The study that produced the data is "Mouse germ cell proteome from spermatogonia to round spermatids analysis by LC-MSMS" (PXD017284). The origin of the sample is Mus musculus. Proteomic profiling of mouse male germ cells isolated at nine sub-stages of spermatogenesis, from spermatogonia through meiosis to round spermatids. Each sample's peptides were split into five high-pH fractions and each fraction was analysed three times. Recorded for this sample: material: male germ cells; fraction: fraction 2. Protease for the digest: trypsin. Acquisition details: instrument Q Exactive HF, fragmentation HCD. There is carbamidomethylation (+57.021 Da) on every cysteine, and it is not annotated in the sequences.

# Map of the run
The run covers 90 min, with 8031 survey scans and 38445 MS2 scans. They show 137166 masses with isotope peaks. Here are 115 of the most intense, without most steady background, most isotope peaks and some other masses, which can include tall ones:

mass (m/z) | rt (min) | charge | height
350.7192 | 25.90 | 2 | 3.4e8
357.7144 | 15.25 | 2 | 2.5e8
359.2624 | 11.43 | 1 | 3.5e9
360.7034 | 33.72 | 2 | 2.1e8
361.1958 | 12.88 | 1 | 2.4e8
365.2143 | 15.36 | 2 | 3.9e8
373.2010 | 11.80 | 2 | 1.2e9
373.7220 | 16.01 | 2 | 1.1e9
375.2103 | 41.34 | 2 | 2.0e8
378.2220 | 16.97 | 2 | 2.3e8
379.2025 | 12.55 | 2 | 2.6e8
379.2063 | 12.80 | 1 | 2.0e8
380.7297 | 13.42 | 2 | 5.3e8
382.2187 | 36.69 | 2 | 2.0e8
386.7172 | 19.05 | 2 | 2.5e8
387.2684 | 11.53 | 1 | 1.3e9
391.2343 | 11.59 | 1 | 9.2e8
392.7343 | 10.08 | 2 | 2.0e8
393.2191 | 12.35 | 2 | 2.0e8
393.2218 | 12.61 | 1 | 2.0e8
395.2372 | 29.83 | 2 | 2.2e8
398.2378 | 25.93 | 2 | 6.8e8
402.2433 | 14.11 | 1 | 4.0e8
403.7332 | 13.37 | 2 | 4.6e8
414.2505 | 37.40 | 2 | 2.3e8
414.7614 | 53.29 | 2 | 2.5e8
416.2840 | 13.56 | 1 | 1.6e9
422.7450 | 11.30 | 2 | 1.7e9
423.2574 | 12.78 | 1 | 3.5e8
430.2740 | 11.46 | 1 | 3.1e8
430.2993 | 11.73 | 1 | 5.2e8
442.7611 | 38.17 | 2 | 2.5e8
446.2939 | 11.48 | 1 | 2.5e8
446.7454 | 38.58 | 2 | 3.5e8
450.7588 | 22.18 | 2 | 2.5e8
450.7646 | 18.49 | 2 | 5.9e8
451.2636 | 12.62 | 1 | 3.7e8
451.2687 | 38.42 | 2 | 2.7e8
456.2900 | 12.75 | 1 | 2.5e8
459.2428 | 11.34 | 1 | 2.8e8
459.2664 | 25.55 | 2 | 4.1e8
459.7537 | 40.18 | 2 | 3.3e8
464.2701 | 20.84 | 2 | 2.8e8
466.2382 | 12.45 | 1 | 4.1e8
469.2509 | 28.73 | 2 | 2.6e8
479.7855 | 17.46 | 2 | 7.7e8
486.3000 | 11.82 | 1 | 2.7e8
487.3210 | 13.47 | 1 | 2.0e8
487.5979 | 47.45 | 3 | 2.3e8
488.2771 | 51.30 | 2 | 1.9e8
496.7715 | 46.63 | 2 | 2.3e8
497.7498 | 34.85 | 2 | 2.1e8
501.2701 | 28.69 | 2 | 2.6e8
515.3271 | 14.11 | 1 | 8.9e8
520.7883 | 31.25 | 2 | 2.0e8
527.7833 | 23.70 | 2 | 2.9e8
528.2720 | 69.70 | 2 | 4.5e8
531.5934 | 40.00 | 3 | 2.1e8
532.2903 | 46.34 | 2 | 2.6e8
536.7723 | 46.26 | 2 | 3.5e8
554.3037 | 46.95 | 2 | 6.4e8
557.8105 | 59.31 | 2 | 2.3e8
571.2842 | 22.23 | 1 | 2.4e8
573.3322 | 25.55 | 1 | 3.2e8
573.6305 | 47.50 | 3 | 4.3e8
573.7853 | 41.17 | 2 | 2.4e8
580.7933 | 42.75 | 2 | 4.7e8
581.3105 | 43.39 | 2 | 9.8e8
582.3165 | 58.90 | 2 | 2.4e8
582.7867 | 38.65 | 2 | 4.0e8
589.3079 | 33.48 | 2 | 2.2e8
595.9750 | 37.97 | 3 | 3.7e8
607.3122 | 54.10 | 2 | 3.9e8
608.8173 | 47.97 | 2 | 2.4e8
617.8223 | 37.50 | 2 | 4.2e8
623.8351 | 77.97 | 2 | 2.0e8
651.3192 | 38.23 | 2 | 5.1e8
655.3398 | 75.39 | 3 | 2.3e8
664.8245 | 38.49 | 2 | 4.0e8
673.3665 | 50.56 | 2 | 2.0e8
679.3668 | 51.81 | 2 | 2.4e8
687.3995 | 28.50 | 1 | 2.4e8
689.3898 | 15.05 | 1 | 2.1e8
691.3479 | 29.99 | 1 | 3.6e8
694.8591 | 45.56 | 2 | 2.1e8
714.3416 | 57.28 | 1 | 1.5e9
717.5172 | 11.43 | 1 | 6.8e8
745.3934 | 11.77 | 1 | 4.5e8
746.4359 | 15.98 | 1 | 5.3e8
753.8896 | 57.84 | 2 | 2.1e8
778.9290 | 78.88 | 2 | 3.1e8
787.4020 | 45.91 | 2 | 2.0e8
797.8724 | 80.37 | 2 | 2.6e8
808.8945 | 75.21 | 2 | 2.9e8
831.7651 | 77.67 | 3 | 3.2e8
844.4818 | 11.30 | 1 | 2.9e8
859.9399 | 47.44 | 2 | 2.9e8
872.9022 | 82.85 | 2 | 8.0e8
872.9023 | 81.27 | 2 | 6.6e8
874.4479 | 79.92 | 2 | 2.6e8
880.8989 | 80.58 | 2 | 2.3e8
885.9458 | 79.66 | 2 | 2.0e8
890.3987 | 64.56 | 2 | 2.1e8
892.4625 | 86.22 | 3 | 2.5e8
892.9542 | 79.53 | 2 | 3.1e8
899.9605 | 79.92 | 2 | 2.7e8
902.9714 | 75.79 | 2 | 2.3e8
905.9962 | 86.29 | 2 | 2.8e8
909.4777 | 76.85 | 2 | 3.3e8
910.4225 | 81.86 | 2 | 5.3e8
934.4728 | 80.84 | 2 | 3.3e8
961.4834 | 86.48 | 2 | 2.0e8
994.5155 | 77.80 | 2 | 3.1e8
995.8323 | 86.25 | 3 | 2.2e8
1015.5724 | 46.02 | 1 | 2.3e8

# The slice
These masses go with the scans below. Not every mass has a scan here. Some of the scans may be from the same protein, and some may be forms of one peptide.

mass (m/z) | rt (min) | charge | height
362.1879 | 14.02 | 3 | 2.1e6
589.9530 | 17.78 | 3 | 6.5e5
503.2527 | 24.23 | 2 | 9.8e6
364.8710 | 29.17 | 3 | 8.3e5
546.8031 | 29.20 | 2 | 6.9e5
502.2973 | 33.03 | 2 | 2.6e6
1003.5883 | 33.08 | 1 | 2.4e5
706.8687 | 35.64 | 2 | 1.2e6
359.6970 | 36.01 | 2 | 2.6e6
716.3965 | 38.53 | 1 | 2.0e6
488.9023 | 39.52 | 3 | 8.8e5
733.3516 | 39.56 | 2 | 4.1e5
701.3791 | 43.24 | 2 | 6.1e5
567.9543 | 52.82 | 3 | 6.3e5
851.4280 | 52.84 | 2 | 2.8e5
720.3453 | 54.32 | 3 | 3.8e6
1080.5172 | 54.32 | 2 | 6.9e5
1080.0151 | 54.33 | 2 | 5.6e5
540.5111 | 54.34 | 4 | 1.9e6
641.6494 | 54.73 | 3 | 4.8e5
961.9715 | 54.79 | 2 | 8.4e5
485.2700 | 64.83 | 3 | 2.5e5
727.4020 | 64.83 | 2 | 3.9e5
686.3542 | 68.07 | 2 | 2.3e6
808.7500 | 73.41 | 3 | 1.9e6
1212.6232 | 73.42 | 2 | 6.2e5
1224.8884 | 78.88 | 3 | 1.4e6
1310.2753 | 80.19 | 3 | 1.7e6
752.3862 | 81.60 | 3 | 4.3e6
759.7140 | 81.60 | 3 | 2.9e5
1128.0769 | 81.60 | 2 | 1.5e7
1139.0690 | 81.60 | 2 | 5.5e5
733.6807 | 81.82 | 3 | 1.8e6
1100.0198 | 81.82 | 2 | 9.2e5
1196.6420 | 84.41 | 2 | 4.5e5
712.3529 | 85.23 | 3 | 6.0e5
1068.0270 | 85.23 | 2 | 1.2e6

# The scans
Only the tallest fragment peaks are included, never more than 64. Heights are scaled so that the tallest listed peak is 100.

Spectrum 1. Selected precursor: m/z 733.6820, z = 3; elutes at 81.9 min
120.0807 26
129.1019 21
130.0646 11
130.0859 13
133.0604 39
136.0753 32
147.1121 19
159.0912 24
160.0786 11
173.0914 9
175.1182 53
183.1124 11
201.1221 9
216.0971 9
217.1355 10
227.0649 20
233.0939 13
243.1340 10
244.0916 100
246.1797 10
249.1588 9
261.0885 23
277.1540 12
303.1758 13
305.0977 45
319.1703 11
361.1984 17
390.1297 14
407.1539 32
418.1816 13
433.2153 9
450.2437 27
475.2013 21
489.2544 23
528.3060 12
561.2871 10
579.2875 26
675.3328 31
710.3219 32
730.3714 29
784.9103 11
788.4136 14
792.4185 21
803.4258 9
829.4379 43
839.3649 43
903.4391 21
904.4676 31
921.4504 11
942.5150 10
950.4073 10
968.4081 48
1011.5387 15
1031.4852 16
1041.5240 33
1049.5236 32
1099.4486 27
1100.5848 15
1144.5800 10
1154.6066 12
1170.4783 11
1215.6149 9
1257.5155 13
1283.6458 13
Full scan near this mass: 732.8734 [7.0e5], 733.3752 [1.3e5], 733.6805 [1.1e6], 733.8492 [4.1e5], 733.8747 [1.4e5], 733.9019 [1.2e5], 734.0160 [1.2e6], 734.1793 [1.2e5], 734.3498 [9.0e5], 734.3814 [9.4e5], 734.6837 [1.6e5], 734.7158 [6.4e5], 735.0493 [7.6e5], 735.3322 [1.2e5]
Identified fragments:
175.12  y1
968.41  y7
839.36  y6
829.44  b8
710.32  y5
730.37  b7
1099.45  y8
450.24  y3
120.08  imm(F)
579.29  y4
1011.54  b10-18
1100.58  b11
390.13  internal MEE
1257.52  y10
303.18  y2
528.31  b5
1170.48  y9
942.52  b9
950.41  y7-18
433.22  y3-17
Rank 1: KTLNASDVLSAMEEMEFQR - firm, 99%
From: DNA polymerase epsilon subunit 3 (Pole3, Q9JKP7)

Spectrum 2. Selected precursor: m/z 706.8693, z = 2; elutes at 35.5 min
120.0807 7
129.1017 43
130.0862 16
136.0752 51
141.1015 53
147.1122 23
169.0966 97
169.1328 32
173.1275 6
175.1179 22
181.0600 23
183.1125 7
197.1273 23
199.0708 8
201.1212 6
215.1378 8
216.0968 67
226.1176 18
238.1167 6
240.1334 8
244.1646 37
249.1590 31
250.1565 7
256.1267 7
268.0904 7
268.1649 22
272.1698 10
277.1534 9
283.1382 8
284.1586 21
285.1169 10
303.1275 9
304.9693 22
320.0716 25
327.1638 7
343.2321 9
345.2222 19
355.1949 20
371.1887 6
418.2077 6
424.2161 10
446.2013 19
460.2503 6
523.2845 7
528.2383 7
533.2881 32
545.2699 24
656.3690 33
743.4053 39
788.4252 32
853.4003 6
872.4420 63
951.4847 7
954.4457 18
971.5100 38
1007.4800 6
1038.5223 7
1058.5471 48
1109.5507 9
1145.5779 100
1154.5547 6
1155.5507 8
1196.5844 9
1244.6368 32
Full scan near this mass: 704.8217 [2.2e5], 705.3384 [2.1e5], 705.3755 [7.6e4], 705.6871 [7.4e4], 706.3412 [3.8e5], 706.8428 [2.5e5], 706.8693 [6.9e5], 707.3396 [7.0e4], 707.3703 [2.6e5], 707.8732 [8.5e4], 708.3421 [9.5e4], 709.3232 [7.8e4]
Identified fragments:
1145.58  y11
169.10  b2
872.44  y8
141.10  a2
1058.55  y10
743.41  y7
971.51  y9
656.37  y6
169.13  internal PV-28
1244.64  y12
197.13  internal PV
175.12  y1
268.16  b3
284.16  internal PVS
355.19  b4
272.17  y2
424.22  b5-18
523.28  b6-18
250.16  b3-18
371.19  internal PVSS
460.25  y4
Rank 1: APVSSVESPVSTPR - firm, 99%
From: Homologous recombination OB-fold protein (Hrob, Q32P12)

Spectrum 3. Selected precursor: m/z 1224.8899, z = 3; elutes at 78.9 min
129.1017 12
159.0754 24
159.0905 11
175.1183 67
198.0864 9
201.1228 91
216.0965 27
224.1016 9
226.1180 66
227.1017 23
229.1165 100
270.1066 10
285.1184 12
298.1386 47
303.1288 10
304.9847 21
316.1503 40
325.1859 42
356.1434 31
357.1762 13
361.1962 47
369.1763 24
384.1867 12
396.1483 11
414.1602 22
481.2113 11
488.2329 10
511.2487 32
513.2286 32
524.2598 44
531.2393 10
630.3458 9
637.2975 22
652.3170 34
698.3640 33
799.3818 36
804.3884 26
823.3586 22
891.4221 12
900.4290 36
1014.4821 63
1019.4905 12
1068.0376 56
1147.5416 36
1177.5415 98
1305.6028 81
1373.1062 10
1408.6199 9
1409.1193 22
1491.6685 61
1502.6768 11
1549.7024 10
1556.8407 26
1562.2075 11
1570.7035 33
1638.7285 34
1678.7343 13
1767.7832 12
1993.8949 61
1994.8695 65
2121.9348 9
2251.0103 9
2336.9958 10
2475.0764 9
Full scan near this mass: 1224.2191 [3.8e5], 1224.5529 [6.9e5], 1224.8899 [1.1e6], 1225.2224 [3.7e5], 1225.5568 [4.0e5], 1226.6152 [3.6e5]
Identified fragments:
229.12  b2
1177.54  y8
201.12  a2
1305.60  y9
175.12  y1
226.12  internal PQ
1014.48  y7
1993.89  y14
1491.67  y10
298.14  b3-18
361.20  y2
524.26  y3
325.19  internal PQV
316.15  b3
900.43  y6
799.38  y5
652.32  y4
1638.73  y11
1570.70  y25^2+
513.23  b6-18
511.25  internal PQVAD
356.14  internal PEE
216.10  internal SQ
159.08  internal SA
369.18  b4-18
227.10  internal PE
1409.12  y22^2+ 13C
1767.78  y12
159.09  imm(W)
481.21  internal HSQQ
1562.21  y25-17^2+
303.13  internal SAGS
531.24  b6
2337.00  y17
1373.11  y21^2+
1549.70  b16
1408.62  y22^2+
198.09  internal SQ-18
2121.93  y15
Rank 1: VESAGSPQVADGVHSQQPEEFWQYNTFQYWR as its M+2 isotope - firm, 99%
From: Uncharacterized protein C9orf40 homolog (Q8VCE4)

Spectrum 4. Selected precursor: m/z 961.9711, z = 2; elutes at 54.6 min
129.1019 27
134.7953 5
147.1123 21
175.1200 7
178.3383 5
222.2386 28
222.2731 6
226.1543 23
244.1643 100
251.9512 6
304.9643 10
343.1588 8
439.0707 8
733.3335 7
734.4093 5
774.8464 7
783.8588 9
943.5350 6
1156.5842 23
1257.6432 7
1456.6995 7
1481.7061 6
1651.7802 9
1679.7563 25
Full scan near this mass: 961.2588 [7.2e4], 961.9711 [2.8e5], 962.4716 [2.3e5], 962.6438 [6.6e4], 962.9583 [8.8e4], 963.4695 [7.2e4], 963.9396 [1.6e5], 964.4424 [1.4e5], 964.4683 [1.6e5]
Identified fragments:
244.16  y2
129.10  y1-18
1679.76  b15
1156.58  y10
226.15  y2-18
147.11  y1
1651.78  a15
783.86  b14^2+
343.16  b3
774.85  b14-18^2+
1257.64  y11
733.33  b13^2+
1481.71  y13
Rank 1: LDNVSHTPSSYIETLPK plus a sodium ion in place of a proton (+21.982 Da), site not determined - good, 90%
From: Nucleosome assembly protein 1-like 4 (Nap1l4, Q78ZA7)

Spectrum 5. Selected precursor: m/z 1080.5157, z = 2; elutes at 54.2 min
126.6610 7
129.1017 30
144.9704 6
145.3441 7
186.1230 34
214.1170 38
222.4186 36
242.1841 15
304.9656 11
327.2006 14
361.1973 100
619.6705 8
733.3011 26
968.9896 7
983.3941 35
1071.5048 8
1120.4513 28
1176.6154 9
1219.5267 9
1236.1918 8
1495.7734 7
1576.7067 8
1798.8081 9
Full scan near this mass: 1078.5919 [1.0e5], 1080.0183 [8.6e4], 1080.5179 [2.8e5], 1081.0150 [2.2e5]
Identified fragments:
361.20  y2
214.12  b2
983.39  y7
186.12  a2
1120.45  y8
733.30  y5
242.18  internal LK
327.20  b3
1176.62  b10
1219.53  y9
1798.81  b15
1071.50  precursor-17^2+
Rank 1: NVLKEENIVHSYPCDWR as its M+1 isotope - good, 90%
From: Isoleucine--tRNA ligase, mitochondrial (Iars2, Q8BIJ6)

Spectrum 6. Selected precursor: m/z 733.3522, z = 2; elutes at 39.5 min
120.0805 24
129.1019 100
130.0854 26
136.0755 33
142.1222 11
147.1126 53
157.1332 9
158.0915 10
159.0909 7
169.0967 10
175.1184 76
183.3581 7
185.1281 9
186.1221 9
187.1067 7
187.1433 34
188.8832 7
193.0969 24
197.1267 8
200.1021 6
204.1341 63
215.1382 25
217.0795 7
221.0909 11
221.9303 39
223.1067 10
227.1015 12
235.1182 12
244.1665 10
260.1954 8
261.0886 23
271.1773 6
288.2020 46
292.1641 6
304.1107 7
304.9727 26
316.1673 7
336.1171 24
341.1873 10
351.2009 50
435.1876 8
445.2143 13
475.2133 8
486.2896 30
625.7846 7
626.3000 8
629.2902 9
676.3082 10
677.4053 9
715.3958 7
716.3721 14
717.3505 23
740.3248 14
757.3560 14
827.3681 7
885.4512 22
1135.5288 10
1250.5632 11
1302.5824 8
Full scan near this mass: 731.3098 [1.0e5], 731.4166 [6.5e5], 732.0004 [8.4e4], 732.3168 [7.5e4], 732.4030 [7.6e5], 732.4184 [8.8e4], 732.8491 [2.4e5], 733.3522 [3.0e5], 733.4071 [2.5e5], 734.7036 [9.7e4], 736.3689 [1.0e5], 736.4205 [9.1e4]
Identified fragments:
129.10  y1-18
204.13  y2
147.11  y1
351.20  y3
187.14  a2
136.08  imm(Y)
130.09  y1-17
215.14  b2
120.08  imm(F)
740.32  y6-17
1250.56  y10
676.31  y11^2+
1135.53  y9
629.29  y5
186.12  y2-18
197.13  b2-18
625.78  y10^2+
304.11  internal TDS
187.11  y2-17
Rank 1: ITDSYKQYDFGK as its M+1 isotope - firm, 99%
From: Isoleucine--tRNA ligase, mitochondrial (Iars2, Q8BIJ6)

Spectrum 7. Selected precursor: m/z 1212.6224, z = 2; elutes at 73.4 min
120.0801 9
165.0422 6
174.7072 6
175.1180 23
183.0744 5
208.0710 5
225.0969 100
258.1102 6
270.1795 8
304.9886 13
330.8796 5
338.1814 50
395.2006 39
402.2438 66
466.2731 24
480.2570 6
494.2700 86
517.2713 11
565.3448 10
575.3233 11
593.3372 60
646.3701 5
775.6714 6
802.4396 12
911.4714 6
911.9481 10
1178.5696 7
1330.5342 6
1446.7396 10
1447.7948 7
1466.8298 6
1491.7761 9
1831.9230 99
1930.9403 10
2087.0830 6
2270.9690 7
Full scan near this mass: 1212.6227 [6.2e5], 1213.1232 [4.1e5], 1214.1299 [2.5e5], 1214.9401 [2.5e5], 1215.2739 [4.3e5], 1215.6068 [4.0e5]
Identified fragments:
225.10  b2
1831.92  y16
494.27  b5
402.24  y3
593.34  b6
338.18  b3
395.20  b4
466.27  a5
175.12  y1
802.44  y7
517.27  y4
575.32  b6-18
565.34  a6
1491.78  y13
120.08  imm(F)
270.18  internal IGV
1178.57  y10
2087.08  y19
Rank 1: SHIGVVPQDTVLFNDTIAN[Deamidated]NIR - firm, 99%
From: ATP-binding cassette sub-family B member 6 (Abcb6, Q9DC29)

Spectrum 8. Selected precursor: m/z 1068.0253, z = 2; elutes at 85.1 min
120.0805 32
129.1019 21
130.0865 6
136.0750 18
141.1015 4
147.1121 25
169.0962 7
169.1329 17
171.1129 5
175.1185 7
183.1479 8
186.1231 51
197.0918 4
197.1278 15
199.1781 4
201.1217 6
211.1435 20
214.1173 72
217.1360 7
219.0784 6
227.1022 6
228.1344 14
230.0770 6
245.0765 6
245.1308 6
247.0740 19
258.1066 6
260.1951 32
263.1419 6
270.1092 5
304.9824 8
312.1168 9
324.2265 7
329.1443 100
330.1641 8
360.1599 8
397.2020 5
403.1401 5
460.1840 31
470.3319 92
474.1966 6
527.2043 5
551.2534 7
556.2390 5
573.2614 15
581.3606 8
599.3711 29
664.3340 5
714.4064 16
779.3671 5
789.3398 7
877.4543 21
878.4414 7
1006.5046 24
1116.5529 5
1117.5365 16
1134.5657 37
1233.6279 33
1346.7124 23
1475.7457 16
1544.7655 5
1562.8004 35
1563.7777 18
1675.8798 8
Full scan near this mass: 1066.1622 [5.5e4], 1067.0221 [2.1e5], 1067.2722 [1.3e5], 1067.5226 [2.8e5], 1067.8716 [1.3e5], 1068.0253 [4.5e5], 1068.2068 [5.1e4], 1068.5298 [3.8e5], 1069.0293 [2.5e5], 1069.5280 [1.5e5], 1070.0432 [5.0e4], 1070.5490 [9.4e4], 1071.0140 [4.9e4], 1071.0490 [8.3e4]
Identified fragments:
329.14  b3
470.33  y4
214.12  b2
186.12  a2
1134.57  y9
1562.80  y13
1233.63  y10
260.20  y2
460.18  b4
599.37  y5
147.11  y1
1006.50  y8
1346.71  y11
877.45  y7
129.10  y1-18
211.14  internal PI
247.07  internal DM
136.08  imm(Y)
1475.75  y12
714.41  y6
1117.54  y9-17
573.26  b5
228.13  internal VQ
312.12  b3-17
581.36  y5-18
183.15  internal PI-28
360.16  internal DML
1675.88  y14
330.16  internal LSE
217.14  internal ML-28
324.23  internal PIL
789.34  b7
219.08  internal DM-28
245.08  internal DE
245.13  internal ML
130.09  y1-17
258.11  internal QE
227.10  internal EP
201.12  internal LS
1116.55  y9-18
556.24  b5-17
1544.77  y13-18
197.09  b2-17
Rank 1: NVDMLSELVQEYDEPILK - firm, 99%
From: Nucleosome assembly protein 1-like 4 (Nap1l4, Q78ZA7)

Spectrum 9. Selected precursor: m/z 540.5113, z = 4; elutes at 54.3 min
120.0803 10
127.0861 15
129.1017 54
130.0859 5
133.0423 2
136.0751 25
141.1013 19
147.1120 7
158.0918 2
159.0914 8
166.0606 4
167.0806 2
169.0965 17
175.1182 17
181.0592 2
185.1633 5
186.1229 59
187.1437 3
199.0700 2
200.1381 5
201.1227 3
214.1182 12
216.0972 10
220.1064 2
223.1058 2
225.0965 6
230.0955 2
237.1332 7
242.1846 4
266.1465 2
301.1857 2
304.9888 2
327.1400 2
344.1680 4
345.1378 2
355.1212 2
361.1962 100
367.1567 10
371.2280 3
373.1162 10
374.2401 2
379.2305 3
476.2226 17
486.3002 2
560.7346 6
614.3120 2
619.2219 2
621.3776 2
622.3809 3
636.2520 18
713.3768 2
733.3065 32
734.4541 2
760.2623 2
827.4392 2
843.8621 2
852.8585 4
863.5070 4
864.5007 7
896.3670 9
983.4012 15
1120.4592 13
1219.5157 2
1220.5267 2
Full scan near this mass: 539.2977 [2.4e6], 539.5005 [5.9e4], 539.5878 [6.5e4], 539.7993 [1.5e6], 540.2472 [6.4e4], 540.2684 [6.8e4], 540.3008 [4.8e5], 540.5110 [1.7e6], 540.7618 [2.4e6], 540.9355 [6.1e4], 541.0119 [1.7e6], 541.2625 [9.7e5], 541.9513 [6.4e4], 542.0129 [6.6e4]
Identified fragments:
361.20  y2
186.12  a2
733.31  y5
136.08  imm(Y)
636.25  y4
175.12  y1
476.22  y3
983.40  y7
1120.46  y8
214.12  b2
367.16  y5^2+
373.12  internal PCD
896.37  y6
159.09  imm(W)
237.13  internal VH
225.10  internal HS
560.73  y8^2+
242.18  internal LK
344.17  y2-17
371.23  internal LKE
1220.53  y9 13C
133.04  imm(C(cam))
713.38  b6
1219.52  y9
843.86  y13-18^2+
619.22  y4-17
158.09  y1-17
Rank 1: NVLKEENIVHSYPCDWR - firm, 99%
From: Isoleucine--tRNA ligase, mitochondrial (Iars2, Q8BIJ6)

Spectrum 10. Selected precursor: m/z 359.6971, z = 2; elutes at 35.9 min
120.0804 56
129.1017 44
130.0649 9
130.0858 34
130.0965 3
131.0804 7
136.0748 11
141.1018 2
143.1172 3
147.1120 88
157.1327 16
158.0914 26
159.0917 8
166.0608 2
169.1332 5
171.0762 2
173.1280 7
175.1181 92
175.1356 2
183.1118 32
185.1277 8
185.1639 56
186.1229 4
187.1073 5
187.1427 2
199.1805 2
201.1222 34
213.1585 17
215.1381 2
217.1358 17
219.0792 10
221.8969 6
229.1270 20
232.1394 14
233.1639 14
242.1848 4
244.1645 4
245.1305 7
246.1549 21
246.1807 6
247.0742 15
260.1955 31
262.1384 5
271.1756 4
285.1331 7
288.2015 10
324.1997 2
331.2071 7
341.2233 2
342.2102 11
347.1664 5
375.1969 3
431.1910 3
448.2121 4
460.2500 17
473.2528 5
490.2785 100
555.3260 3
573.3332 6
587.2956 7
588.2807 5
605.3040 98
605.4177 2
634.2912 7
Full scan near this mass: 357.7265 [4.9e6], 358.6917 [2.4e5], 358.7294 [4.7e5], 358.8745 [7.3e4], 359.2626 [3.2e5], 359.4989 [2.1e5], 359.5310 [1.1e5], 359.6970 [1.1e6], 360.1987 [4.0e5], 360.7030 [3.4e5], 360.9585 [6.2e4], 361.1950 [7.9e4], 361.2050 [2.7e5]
Identified fragments:
605.30  y6
147.11  y1
129.10  y1-18
130.09  y1-17
157.13  a2
185.13  b2
187.11  y2-17
588.28  y6-17
186.12  y2-18
Rank 1: IACGLGK - fair, 75%
From: JNK1/MAPK8-associated membrane protein (Jkamp, Q8BI36), if the peptide is right

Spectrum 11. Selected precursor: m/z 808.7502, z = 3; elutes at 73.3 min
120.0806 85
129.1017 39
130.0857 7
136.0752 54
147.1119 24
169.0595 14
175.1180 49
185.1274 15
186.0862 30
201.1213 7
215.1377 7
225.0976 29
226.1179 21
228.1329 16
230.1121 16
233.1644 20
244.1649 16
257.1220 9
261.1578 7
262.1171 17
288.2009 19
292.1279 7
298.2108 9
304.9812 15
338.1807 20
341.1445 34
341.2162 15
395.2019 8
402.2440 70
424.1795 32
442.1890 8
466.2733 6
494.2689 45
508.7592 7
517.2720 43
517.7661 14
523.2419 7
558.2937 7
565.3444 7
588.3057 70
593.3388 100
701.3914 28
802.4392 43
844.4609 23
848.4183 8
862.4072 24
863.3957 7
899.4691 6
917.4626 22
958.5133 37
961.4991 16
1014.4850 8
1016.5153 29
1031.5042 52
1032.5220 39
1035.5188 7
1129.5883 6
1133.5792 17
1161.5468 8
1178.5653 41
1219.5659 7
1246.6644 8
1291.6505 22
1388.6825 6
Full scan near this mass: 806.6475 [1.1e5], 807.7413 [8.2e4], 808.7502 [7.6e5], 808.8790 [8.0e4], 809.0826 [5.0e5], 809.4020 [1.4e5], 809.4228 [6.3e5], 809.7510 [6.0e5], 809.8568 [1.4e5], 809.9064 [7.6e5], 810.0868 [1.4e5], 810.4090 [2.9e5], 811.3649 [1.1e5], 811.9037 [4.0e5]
Same neutral mass as scan 7, at another charge and at about the same time. Shared peaks include scan 7's b4, b5, b6, y1, y3, y4, y7 and y10.
Identified fragments:
593.34  b6
120.08  imm(F)
402.24  y3
588.31  y5
1031.50  y9
175.12  y1
494.27  b5
802.44  y7
517.27  y4
1178.57  y10
341.14  internal PQD
1016.52  b10-18
225.10  b2
701.39  y6
1291.65  y11
917.46  y8
226.12  internal PQ
338.18  b3
233.16  internal LF-28
288.20  y2
262.12  internal FN
1133.58  b11
228.13  internal NI
185.13  internal IA
517.77  b10^2+
1014.49  y9-17
395.20  b4
1246.66  b12
1161.55  y10-17
442.19  internal PQDT
558.29  b11-18^2+
201.12  internal TV
1035.52  y19-17^2+
565.34  a6
261.16  internal LF
508.76  b10-18^2+
215.14  internal TI
466.27  a5
Rank 1: SHIGVVPQDTVLFNDTIAN[Deamidated]NIR - good, 90% / SHIGVVPQDTVLFNDTIANN[Deamidated]IR - speculative, 10%
The site of the modification is ambiguous.
From: ATP-binding cassette sub-family B member 6 (Abcb6, Q9DC29)

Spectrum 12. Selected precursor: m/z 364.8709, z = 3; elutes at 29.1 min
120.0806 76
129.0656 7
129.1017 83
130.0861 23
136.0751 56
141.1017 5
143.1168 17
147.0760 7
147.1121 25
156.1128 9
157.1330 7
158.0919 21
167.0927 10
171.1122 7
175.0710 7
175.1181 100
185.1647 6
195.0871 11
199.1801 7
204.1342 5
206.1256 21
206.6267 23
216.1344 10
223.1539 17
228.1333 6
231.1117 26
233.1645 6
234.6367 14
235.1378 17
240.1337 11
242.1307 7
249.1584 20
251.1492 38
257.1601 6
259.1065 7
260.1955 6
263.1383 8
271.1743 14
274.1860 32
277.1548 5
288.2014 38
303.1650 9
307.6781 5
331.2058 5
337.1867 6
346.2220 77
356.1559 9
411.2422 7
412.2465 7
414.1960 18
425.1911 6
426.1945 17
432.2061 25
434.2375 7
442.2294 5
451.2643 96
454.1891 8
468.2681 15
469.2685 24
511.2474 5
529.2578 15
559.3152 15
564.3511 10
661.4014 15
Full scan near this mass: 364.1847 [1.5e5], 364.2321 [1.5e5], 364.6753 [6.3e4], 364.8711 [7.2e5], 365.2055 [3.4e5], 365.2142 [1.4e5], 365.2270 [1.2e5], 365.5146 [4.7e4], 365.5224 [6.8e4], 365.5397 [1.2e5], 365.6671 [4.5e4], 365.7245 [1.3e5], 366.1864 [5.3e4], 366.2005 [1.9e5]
Identified fragments:
175.12  y1
451.26  y3
136.08  imm(Y)
288.20  y2
432.21  b4
158.09  y1-17
414.20  b4-18
529.26  b5
661.40  y5
271.17  y2-17
564.35  y4
303.17  b3
147.08  a2
175.07  b2
434.24  y3-17
511.25  b5-18
331.21  y5^2+
442.23  internal SKEP
Rank 1: SSKEPLYIR - firm, 99%
From: Telomere length regulation protein TEL2 homolog (Telo2, Q9DC40)

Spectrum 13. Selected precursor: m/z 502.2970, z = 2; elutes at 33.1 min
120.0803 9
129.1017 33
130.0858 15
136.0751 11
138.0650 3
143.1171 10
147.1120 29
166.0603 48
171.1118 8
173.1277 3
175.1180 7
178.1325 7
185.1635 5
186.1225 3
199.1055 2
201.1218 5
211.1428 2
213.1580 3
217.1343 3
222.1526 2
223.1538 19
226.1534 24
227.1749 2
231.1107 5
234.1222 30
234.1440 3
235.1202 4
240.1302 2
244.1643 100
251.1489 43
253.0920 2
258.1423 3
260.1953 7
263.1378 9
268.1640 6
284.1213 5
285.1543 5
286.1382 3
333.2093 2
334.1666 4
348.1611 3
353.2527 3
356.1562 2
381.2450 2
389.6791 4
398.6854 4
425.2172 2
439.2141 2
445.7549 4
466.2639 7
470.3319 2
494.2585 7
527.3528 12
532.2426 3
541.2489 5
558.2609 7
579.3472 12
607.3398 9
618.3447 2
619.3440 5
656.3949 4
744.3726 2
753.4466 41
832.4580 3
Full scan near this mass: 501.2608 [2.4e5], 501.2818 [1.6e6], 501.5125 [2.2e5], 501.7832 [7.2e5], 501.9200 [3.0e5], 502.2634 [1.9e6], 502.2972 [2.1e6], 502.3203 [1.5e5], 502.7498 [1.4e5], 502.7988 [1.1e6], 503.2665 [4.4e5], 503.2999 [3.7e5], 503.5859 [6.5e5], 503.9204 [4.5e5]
Identified fragments:
251.15  b2
753.45  y7
129.10  y1-18
147.11  y1
223.15  a2
130.09  y1-17
527.35  y5
607.34  internal PEGPLL
494.26  internal PEGPL
260.20  y2
268.16  internal GPL
284.12  internal PEG
445.75  y8^2+
656.39  y6
470.33  y4
381.25  internal GPLL
Rank 1: IHPEGPLLK - firm, 99%
From: Telomere length regulation protein TEL2 homolog (Telo2, Q9DC40)

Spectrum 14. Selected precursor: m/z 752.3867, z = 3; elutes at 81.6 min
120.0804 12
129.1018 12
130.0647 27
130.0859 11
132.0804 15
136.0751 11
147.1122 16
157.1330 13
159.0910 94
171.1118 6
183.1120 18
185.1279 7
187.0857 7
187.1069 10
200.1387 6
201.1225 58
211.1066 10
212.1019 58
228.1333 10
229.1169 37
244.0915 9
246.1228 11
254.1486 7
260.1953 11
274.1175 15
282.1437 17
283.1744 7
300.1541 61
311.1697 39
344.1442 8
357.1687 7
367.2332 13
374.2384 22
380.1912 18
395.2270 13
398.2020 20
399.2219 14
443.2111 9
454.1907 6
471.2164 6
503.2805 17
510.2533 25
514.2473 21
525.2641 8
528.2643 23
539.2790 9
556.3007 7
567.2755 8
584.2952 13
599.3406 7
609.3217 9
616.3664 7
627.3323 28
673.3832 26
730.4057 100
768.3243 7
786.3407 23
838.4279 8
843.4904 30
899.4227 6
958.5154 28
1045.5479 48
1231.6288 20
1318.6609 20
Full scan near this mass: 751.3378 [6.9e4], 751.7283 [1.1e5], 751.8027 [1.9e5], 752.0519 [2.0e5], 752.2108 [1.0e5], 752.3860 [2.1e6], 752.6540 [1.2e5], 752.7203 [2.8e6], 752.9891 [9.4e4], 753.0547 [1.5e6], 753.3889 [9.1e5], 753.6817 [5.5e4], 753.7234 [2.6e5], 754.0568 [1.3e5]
Identified fragments:
730.41  y7
159.09  imm(W)
300.15  b3
201.12  a2
212.10  internal PN
1045.55  y10
311.17  internal VPN
229.12  b2
843.49  y8
958.52  y9
627.33  b6
673.38  y6
510.25  b5-18
528.26  b5
374.24  y3
1231.63  y11
398.20  internal PNVS
1318.66  y12
503.28  y4
282.14  b3-18
147.11  y1
274.12  internal SW
399.22  internal VAID
157.13  internal AI-28
395.23  b4-18
129.10  y1-18
260.20  y2
246.12  internal SW-28
130.09  y1-17
228.13  internal NI
211.11  b2-18
187.11  internal VS
609.32  b6-18
244.09  internal EN
838.43  b8
185.13  internal AI
616.37  y5
599.34  y5-17
200.14  internal NI-28
171.11  internal VA
Rank 1: EVAIDVPNVSWSDIGGLENIK - firm, 99%
From: ATPase family gene 2 protein homolog A (Afg2a, Q3UMC0)

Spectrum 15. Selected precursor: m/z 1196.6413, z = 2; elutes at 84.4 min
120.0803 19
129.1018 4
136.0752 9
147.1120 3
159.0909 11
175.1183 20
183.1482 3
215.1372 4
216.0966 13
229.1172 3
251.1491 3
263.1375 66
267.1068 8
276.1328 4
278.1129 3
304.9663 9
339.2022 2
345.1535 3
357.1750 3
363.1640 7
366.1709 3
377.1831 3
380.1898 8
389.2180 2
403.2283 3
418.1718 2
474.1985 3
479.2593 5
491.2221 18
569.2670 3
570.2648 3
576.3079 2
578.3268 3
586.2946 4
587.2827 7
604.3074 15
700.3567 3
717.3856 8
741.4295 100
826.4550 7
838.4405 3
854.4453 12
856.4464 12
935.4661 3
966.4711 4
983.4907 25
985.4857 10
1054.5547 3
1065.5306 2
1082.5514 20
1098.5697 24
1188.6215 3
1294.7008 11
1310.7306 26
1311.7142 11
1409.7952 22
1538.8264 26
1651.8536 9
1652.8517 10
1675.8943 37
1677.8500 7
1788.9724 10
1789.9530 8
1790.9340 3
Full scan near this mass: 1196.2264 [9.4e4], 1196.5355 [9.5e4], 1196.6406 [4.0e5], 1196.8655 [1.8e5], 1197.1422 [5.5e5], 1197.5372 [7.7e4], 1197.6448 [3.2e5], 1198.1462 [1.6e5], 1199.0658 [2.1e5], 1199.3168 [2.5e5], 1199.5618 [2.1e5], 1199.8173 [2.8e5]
Identified fragments:
741.43  y6
1675.89  y14
1310.73  y11
1538.83  y13
983.49  b8
1098.57  y9
1409.80  y12
175.12  y1
1082.55  b9
120.08  imm(F)
491.22  b4
604.31  b5
216.10  b2
854.45  b7
856.45  y7
1294.70  b11
1652.85  b14 13C
1788.97  y15
985.49  y8
1651.85  b14
380.19  internal LHE
717.39  b6
267.11  internal HE
363.16  b3
587.28  b5-17
826.46  a7
479.26  internal LHEV
276.13  internal FQ
966.47  b8-17
586.29  b5-18
403.23  y3
838.44  y14^2+
357.18  internal QVE
700.36  b6-17
1054.55  a9
345.15  b3-18
229.12  internal EV
474.20  b4-17
251.15  internal LH
389.22  internal FQL
576.31  a5
339.20  internal PIQ
1065.53  b9-17
Rank 1: NTFQLLHEVLVIEDPIQVER - firm, 99%
From: Ubiquitin carboxyl-terminal hydrolase 24 (Usp24, B1AY13)

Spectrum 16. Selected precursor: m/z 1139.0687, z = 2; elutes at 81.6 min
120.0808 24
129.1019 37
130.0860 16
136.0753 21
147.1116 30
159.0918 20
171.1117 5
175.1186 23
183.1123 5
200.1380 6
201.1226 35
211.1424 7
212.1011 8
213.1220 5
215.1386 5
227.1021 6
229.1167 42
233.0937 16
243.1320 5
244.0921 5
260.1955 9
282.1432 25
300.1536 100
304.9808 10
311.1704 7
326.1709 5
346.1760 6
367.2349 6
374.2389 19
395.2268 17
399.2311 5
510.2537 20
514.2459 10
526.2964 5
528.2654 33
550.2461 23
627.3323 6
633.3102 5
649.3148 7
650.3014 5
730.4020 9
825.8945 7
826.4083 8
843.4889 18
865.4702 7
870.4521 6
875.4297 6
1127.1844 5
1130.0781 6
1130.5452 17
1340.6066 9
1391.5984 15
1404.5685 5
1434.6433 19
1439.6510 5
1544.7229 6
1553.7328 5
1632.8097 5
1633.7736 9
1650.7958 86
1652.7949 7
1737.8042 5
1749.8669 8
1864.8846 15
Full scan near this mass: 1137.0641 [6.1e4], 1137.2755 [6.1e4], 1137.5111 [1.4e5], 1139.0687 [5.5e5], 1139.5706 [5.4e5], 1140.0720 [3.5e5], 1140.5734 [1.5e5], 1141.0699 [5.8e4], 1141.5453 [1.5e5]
Against scan 14, this peptide measures about 21.98 Da heavier. Shared peaks include scan 14's b3, b5, b6, y1, y2, y3, y7 and y8.
Identified fragments:
300.15  b3
1650.80  y15
229.12  b2
129.10  y1-18
201.12  a2
528.27  b5
147.11  y1
282.14  b3-18
510.25  b5-18
159.09  imm(W)
1434.64  b13
374.24  y3
843.49  y8
1130.55  precursor-17^2+
395.23  b4-18
130.09  y1-17
1864.88  y17
260.20  y2
730.40  y7
1633.77  y15-17
212.10  internal PN
1749.87  y16
311.17  internal VPN
825.89  y15^2+
875.43  y16^2+
627.33  b6
171.11  internal VA
243.13  internal LE
1553.73  y14
1632.81  y15-18
215.14  internal LE-28
244.09  internal EN
Rank 1: EVAIDVPNVSWSDIGGLENIK with a sodium ion in place of a proton (+21.982 Da) (unlocalised) - good, 90%
From: ATPase family gene 2 protein homolog A (Afg2a, Q3UMC0)

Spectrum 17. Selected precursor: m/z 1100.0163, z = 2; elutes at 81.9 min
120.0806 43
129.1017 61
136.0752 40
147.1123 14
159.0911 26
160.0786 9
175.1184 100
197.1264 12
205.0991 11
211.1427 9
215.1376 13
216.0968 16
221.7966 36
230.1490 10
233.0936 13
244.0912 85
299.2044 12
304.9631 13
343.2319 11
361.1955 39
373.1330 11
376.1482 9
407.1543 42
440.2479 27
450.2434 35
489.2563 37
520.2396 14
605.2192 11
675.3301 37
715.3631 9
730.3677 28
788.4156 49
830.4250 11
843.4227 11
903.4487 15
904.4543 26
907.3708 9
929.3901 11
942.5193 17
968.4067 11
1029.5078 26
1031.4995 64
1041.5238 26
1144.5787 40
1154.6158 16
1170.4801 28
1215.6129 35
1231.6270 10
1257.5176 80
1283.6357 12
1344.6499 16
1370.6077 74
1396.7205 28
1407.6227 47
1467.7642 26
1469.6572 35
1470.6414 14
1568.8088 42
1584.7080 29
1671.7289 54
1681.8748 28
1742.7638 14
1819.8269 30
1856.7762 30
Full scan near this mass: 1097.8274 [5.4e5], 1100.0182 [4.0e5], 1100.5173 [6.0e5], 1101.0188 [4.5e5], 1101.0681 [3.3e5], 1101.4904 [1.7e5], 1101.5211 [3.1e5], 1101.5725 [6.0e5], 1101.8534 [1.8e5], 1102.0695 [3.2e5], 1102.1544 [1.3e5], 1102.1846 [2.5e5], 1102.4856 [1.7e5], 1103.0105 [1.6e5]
The same neutral mass as scan 1, at another charge and at about the same time. The peaks in common include scan 1's b7, b9, y1, y3, y7, y9 and y10.
Identified fragments:
175.12  y1
1257.52  y10
1370.61  y11
1671.73  y14
120.08  imm(F)
450.24  y3
1469.66  y12
1584.71  y13
730.37  b7
1170.48  y9
440.25  b4-17
942.52  b9
1742.76  y15
343.23  b3
968.41  y7
230.15  b2
1231.63  b12
Rank 1: KTLNASDVLSAMEEMEFQR - firm, 99%
From: DNA polymerase epsilon subunit 3 (Pole3, Q9JKP7)

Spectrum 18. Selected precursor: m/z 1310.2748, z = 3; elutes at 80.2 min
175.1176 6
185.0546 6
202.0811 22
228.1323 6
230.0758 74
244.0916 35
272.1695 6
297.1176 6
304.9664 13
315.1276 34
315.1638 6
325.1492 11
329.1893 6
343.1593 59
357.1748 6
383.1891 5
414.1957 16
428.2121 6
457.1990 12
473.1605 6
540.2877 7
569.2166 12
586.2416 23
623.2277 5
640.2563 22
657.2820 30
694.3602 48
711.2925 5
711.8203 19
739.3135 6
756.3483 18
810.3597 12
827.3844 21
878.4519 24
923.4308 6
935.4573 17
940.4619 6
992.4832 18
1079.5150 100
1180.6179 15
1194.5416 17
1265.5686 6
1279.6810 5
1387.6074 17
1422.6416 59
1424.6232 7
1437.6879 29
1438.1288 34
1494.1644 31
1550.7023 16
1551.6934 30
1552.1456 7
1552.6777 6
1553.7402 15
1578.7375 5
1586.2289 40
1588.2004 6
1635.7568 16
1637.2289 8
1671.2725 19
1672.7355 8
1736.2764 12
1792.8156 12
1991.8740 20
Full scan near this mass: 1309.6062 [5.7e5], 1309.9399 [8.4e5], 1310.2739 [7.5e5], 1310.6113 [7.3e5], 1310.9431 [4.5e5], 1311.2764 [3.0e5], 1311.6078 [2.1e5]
Identified fragments:
1079.52  y13
230.08  b2
343.16  b3
1422.64  y16
694.36  y8
1586.23  y32^2+
244.09  internal NE
315.13  internal NEA
1494.16  y30^2+
657.28  b6
1551.69  y17
878.45  y10
586.24  b5
202.08  a2
640.26  b6-17
827.38  b8
1991.87  y21
1671.27  y34^2+
711.82  y16^2+
756.35  b7
992.48  y12
1194.54  y14
935.46  y11
1635.76  y33^2+
414.20  internal NEAV
1550.70  y31^2+
1792.82  y36^2+
810.36  b8-17
569.22  b5-17
457.20  b4
325.15  b3-18
540.29  y6
1424.62  b26^2+
329.19  y3
940.46  b9
1265.57  y26^2+
357.17  internal INE
739.31  b7-17
228.13  internal IN
297.12  internal NEA-18
175.12  y1
315.16  a3
923.43  b9-17
428.21  internal INEA
272.17  y2
383.19  internal PGLD
Rank 1: NDINEAVALLTNERPGLDYGGYEPMDSGGPSPGPGGGPR as its M+2 isotope - firm, 99%
From: Ubiquitin carboxyl-terminal hydrolase 24 (Usp24, B1AY13)

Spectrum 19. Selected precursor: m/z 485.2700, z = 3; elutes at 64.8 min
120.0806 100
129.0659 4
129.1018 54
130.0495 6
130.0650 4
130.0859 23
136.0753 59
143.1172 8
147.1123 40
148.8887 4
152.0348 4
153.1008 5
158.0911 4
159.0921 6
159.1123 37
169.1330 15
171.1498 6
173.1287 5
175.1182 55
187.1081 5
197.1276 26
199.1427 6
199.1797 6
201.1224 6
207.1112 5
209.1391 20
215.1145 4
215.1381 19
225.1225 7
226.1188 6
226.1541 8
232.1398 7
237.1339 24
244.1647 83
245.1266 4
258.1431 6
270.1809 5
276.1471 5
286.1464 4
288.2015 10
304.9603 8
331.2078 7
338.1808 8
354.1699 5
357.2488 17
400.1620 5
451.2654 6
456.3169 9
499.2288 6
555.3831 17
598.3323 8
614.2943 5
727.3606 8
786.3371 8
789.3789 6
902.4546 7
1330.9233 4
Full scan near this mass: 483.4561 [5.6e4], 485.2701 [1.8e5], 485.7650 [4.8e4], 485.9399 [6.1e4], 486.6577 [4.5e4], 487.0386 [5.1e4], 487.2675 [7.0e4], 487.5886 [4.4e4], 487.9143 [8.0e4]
Identified fragments:
120.08  imm(F)
244.16  y2
129.10  y1-18
147.11  y1
237.13  b2
130.09  y1-17
209.14  a2
357.25  y3
555.38  y5
456.32  y4
338.18  b3
786.34  b7
226.15  y2-18
201.12  internal VT
199.14  internal VV
171.15  internal VV-28
614.29  b5
173.13  internal VT-28
270.18  internal GLV
Rank 1: HVTFEDGLVVLPK - firm, 99%
From: Centrosomal protein 192 (Cep192, E9Q4Y4)

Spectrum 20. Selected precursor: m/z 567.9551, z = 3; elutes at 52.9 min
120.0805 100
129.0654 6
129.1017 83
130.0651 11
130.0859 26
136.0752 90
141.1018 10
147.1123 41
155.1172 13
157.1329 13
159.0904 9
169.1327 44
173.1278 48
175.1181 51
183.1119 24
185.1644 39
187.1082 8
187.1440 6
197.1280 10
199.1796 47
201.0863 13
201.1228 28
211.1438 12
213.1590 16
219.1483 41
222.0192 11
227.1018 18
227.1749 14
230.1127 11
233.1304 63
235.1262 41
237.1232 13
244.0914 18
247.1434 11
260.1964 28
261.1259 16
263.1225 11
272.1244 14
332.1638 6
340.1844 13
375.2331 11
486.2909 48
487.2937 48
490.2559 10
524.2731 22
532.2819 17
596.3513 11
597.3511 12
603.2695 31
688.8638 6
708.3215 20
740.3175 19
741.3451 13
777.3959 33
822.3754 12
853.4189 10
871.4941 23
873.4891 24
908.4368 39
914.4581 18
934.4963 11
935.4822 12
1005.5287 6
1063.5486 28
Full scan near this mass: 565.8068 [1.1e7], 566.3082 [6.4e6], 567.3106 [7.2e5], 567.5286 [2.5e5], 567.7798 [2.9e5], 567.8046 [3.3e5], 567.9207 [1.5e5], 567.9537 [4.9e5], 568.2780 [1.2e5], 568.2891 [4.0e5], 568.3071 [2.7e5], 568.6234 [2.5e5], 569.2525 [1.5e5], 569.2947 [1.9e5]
Identified fragments:
120.08  imm(F)
136.08  imm(Y)
175.12  y1
219.15  a2
603.27  y5
1063.55  y9
532.28  y9^2+
247.14  b2
853.42  y7
Rank 1: VFYTQPLLHPSEDR - good, 90%
From: F-box and WD-40 domain protein 17 (Fbxw17, Q8CFE8)

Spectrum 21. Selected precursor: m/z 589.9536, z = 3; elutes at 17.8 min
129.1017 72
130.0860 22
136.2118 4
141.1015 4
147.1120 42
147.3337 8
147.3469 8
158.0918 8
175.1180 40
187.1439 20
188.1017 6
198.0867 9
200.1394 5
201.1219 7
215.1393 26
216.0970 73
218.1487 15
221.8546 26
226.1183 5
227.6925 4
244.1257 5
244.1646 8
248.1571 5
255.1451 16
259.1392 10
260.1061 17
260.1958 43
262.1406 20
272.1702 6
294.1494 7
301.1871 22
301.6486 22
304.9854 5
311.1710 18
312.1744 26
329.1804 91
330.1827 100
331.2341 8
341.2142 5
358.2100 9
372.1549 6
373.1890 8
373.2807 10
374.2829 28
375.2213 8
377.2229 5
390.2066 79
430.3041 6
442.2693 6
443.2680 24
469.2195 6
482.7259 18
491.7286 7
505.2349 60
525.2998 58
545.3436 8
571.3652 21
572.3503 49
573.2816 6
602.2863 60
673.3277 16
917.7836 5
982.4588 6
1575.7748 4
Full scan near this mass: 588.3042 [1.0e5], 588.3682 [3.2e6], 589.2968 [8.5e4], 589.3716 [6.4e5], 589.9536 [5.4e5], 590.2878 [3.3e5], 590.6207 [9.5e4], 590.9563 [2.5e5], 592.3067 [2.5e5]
Identified fragments:
329.18  internal NTI
390.21  y4
216.10  internal AGS
505.23  y5
602.29  y6
175.12  y1
301.65  y6^2+
311.17  internal NTI-18
482.73  b8-18^2+
673.33  y7
198.09  internal AGS-18
373.19  y4-17
158.09  y1-17
491.73  b8^2+
982.46  b8
226.12  b2-17
Rank 1: KNNIHCNTIAPN[Deamidated]AGSR - good, 90%
From: Peroxisomal multifunctional enzyme type 2 (Hsd17b4, P51660)

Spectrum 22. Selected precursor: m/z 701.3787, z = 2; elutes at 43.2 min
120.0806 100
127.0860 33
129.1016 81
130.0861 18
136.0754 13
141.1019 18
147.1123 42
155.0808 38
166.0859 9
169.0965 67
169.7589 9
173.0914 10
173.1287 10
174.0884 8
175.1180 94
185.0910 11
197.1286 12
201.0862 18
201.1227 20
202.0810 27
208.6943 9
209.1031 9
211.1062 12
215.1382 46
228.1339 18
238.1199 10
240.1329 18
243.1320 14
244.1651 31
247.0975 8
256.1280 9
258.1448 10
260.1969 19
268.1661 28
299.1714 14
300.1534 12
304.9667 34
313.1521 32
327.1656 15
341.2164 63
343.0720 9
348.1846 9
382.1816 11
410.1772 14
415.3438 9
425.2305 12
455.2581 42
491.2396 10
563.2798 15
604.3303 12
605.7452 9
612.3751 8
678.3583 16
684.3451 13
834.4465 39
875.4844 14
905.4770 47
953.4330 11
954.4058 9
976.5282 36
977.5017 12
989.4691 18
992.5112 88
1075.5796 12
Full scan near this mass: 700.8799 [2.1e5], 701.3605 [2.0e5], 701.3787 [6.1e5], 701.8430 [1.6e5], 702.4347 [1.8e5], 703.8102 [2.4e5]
Identified fragments:
129.10  y1-18
147.11  y1
976.53  y9
228.13  a3
130.09  y1-17
327.17  b4
875.48  y8
299.17  a4
604.33  y5
1075.58  y10
258.14  y2-18
491.24  y4
238.12  b3-18
256.13  b3
Rank 1: ASPAVTATVLSQEK - good, 90%
From: Nuclear receptor co-repressor 2 (Ncor2, D3Z2J5)
Likely also present: NSAHSAGVGAIFDR [z=2] - y1 175.12, b2 202.08, b4 410.18, y6 678.36, y8 834.45, y9 905.48, y10 992.51

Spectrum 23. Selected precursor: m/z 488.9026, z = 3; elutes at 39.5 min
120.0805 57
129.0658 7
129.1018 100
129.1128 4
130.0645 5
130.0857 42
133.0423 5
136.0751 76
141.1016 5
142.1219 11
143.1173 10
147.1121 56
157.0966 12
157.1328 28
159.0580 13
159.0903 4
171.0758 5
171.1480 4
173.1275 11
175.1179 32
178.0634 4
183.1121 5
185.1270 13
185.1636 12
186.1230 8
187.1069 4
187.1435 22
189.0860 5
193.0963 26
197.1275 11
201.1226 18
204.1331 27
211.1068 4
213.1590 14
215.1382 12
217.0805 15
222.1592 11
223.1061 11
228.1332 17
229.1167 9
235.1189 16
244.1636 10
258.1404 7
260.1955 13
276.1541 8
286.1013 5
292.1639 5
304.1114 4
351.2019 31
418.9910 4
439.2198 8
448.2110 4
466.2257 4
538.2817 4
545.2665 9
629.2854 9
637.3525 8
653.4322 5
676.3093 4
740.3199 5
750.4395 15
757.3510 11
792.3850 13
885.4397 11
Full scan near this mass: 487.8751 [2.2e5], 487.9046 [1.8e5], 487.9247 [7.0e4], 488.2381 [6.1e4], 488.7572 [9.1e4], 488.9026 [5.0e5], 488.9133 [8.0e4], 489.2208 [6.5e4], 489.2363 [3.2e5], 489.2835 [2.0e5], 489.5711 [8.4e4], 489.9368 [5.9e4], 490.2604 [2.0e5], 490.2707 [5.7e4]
Identified fragments:
129.10  y1-18
136.08  imm(Y)
120.08  imm(F)
147.11  y1
130.09  y1-17
351.20  y3
204.13  y2
187.14  a2
217.08  internal TD
215.14  b2
757.35  y6
885.44  y7
197.13  b2-18
629.29  y5
186.12  y2-18
740.32  y6-17
292.16  internal YK
189.09  internal TD-28
286.10  internal TDS-18
448.21  y4-18
187.11  y2-17
304.11  internal TDS
466.23  y4
676.31  y11^2+
Rank 1: ITDSYKQYDFGK - firm, 99%
From: Isoleucine--tRNA ligase, mitochondrial (Iars2, Q8BIJ6)

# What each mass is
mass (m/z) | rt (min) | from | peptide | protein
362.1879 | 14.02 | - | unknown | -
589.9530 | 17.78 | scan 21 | KNNIHCNTIAPN[Deamidated]AGSR | Hsd17b4
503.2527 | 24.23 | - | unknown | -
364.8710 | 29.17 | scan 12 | SSKEPLYIR | Telo2
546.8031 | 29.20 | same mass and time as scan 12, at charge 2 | SSKEPLYIR | Telo2
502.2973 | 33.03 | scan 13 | IHPEGPLLK | Telo2
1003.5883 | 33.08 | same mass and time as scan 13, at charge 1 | IHPEGPLLK | Telo2
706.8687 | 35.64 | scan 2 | APVSSVESPVSTPR | Hrob
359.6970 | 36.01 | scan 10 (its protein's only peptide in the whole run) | IACGLGK (uncertain) | Jkamp, if the peptide is right (rests on one peptide)
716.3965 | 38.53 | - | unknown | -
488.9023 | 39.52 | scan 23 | ITDSYKQYDFGK | Iars2
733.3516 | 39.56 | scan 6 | ITDSYKQYDFGK as its M+1 isotope | Iars2
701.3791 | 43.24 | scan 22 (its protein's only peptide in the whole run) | ASPAVTATVLSQEK | Ncor2 (rests on one peptide)
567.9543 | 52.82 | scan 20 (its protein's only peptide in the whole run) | VFYTQPLLHPSEDR | Fbxw17 (rests on one peptide)
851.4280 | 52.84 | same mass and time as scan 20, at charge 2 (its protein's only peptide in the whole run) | VFYTQPLLHPSEDR | Fbxw17 (rests on one peptide)
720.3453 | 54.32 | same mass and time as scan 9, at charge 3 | NVLKEENIVHSYPCDWR | Iars2
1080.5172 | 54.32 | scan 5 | NVLKEENIVHSYPCDWR as its M+1 isotope | Iars2
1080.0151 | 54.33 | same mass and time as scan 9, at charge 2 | NVLKEENIVHSYPCDWR | Iars2
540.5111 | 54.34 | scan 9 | NVLKEENIVHSYPCDWR | Iars2
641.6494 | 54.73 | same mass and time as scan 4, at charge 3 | LDNVSHTPSSYIETLPK with a sodium ion in place of a proton (+21.982 Da) (unlocalised) | Nap1l4
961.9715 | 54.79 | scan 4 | LDNVSHTPSSYIETLPK + a sodium ion in place of a proton (+21.982 Da) (site open) | Nap1l4
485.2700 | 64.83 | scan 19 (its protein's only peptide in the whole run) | HVTFEDGLVVLPK | Cep192 (rests on one peptide)
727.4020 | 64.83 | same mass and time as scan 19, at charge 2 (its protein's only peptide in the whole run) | HVTFEDGLVVLPK | Cep192 (rests on one peptide)
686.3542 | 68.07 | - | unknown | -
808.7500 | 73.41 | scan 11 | SHIGVVPQDTVLFNDTIAN[Deamidated]NIR (site uncertain) | Abcb6
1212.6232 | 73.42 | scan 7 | SHIGVVPQDTVLFNDTIAN[Deamidated]NIR | Abcb6
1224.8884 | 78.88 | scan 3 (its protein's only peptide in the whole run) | VESAGSPQVADGVHSQQPEEFWQYNTFQYWR as its M+2 isotope | Uncharacterized protein C9orf40 homolog (Q8VCE4) (rests on one peptide)
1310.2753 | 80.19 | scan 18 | NDINEAVALLTNERPGLDYGGYEPMDSGGPSPGPGGGPR as its M+2 isotope | Usp24
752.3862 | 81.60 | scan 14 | EVAIDVPNVSWSDIGGLENIK | Afg2a
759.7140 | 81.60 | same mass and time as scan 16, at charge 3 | EVAIDVPNVSWSDIGGLENIK plus a sodium ion in place of a proton (+21.982 Da), site not determined | Afg2a
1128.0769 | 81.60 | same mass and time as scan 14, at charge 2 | EVAIDVPNVSWSDIGGLENIK | Afg2a
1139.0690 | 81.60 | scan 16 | EVAIDVPNVSWSDIGGLENIK + a sodium ion in place of a proton (+21.982 Da) (site open) | Afg2a
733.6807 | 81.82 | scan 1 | KTLNASDVLSAMEEMEFQR | Pole3
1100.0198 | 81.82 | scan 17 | KTLNASDVLSAMEEMEFQR | Pole3
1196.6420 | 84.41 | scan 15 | NTFQLLHEVLVIEDPIQVER | Usp24
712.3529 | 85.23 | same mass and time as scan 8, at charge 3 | NVDMLSELVQEYDEPILK | Nap1l4
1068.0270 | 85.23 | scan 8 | NVDMLSELVQEYDEPILK | Nap1l4

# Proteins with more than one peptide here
- Scans 4 and 8: 2 peptides of Nucleosome assembly protein 1-like 4 (Nap1l4, Q78ZA7). These scans cover residues 45-61 and 169-186 of its 375 residues.
- Scans 5, 6, 9 and 23: 2 peptides of Isoleucine--tRNA ligase, mitochondrial (Iars2, Q8BIJ6). These scans cover residues 452-468 and 770-781 of its 1012 residues.
- Scans 12 and 13: 2 peptides of Telomere length regulation protein TEL2 homolog (Telo2, Q9DC40). These scans cover residues 417-425 and 509-517 of its 840 residues.
- Scans 15 and 18: 2 peptides of Ubiquitin carboxyl-terminal hydrolase 24 (Usp24, B1AY13). These scans cover residues 32-70 and 2448-2467 of its 2617 residues.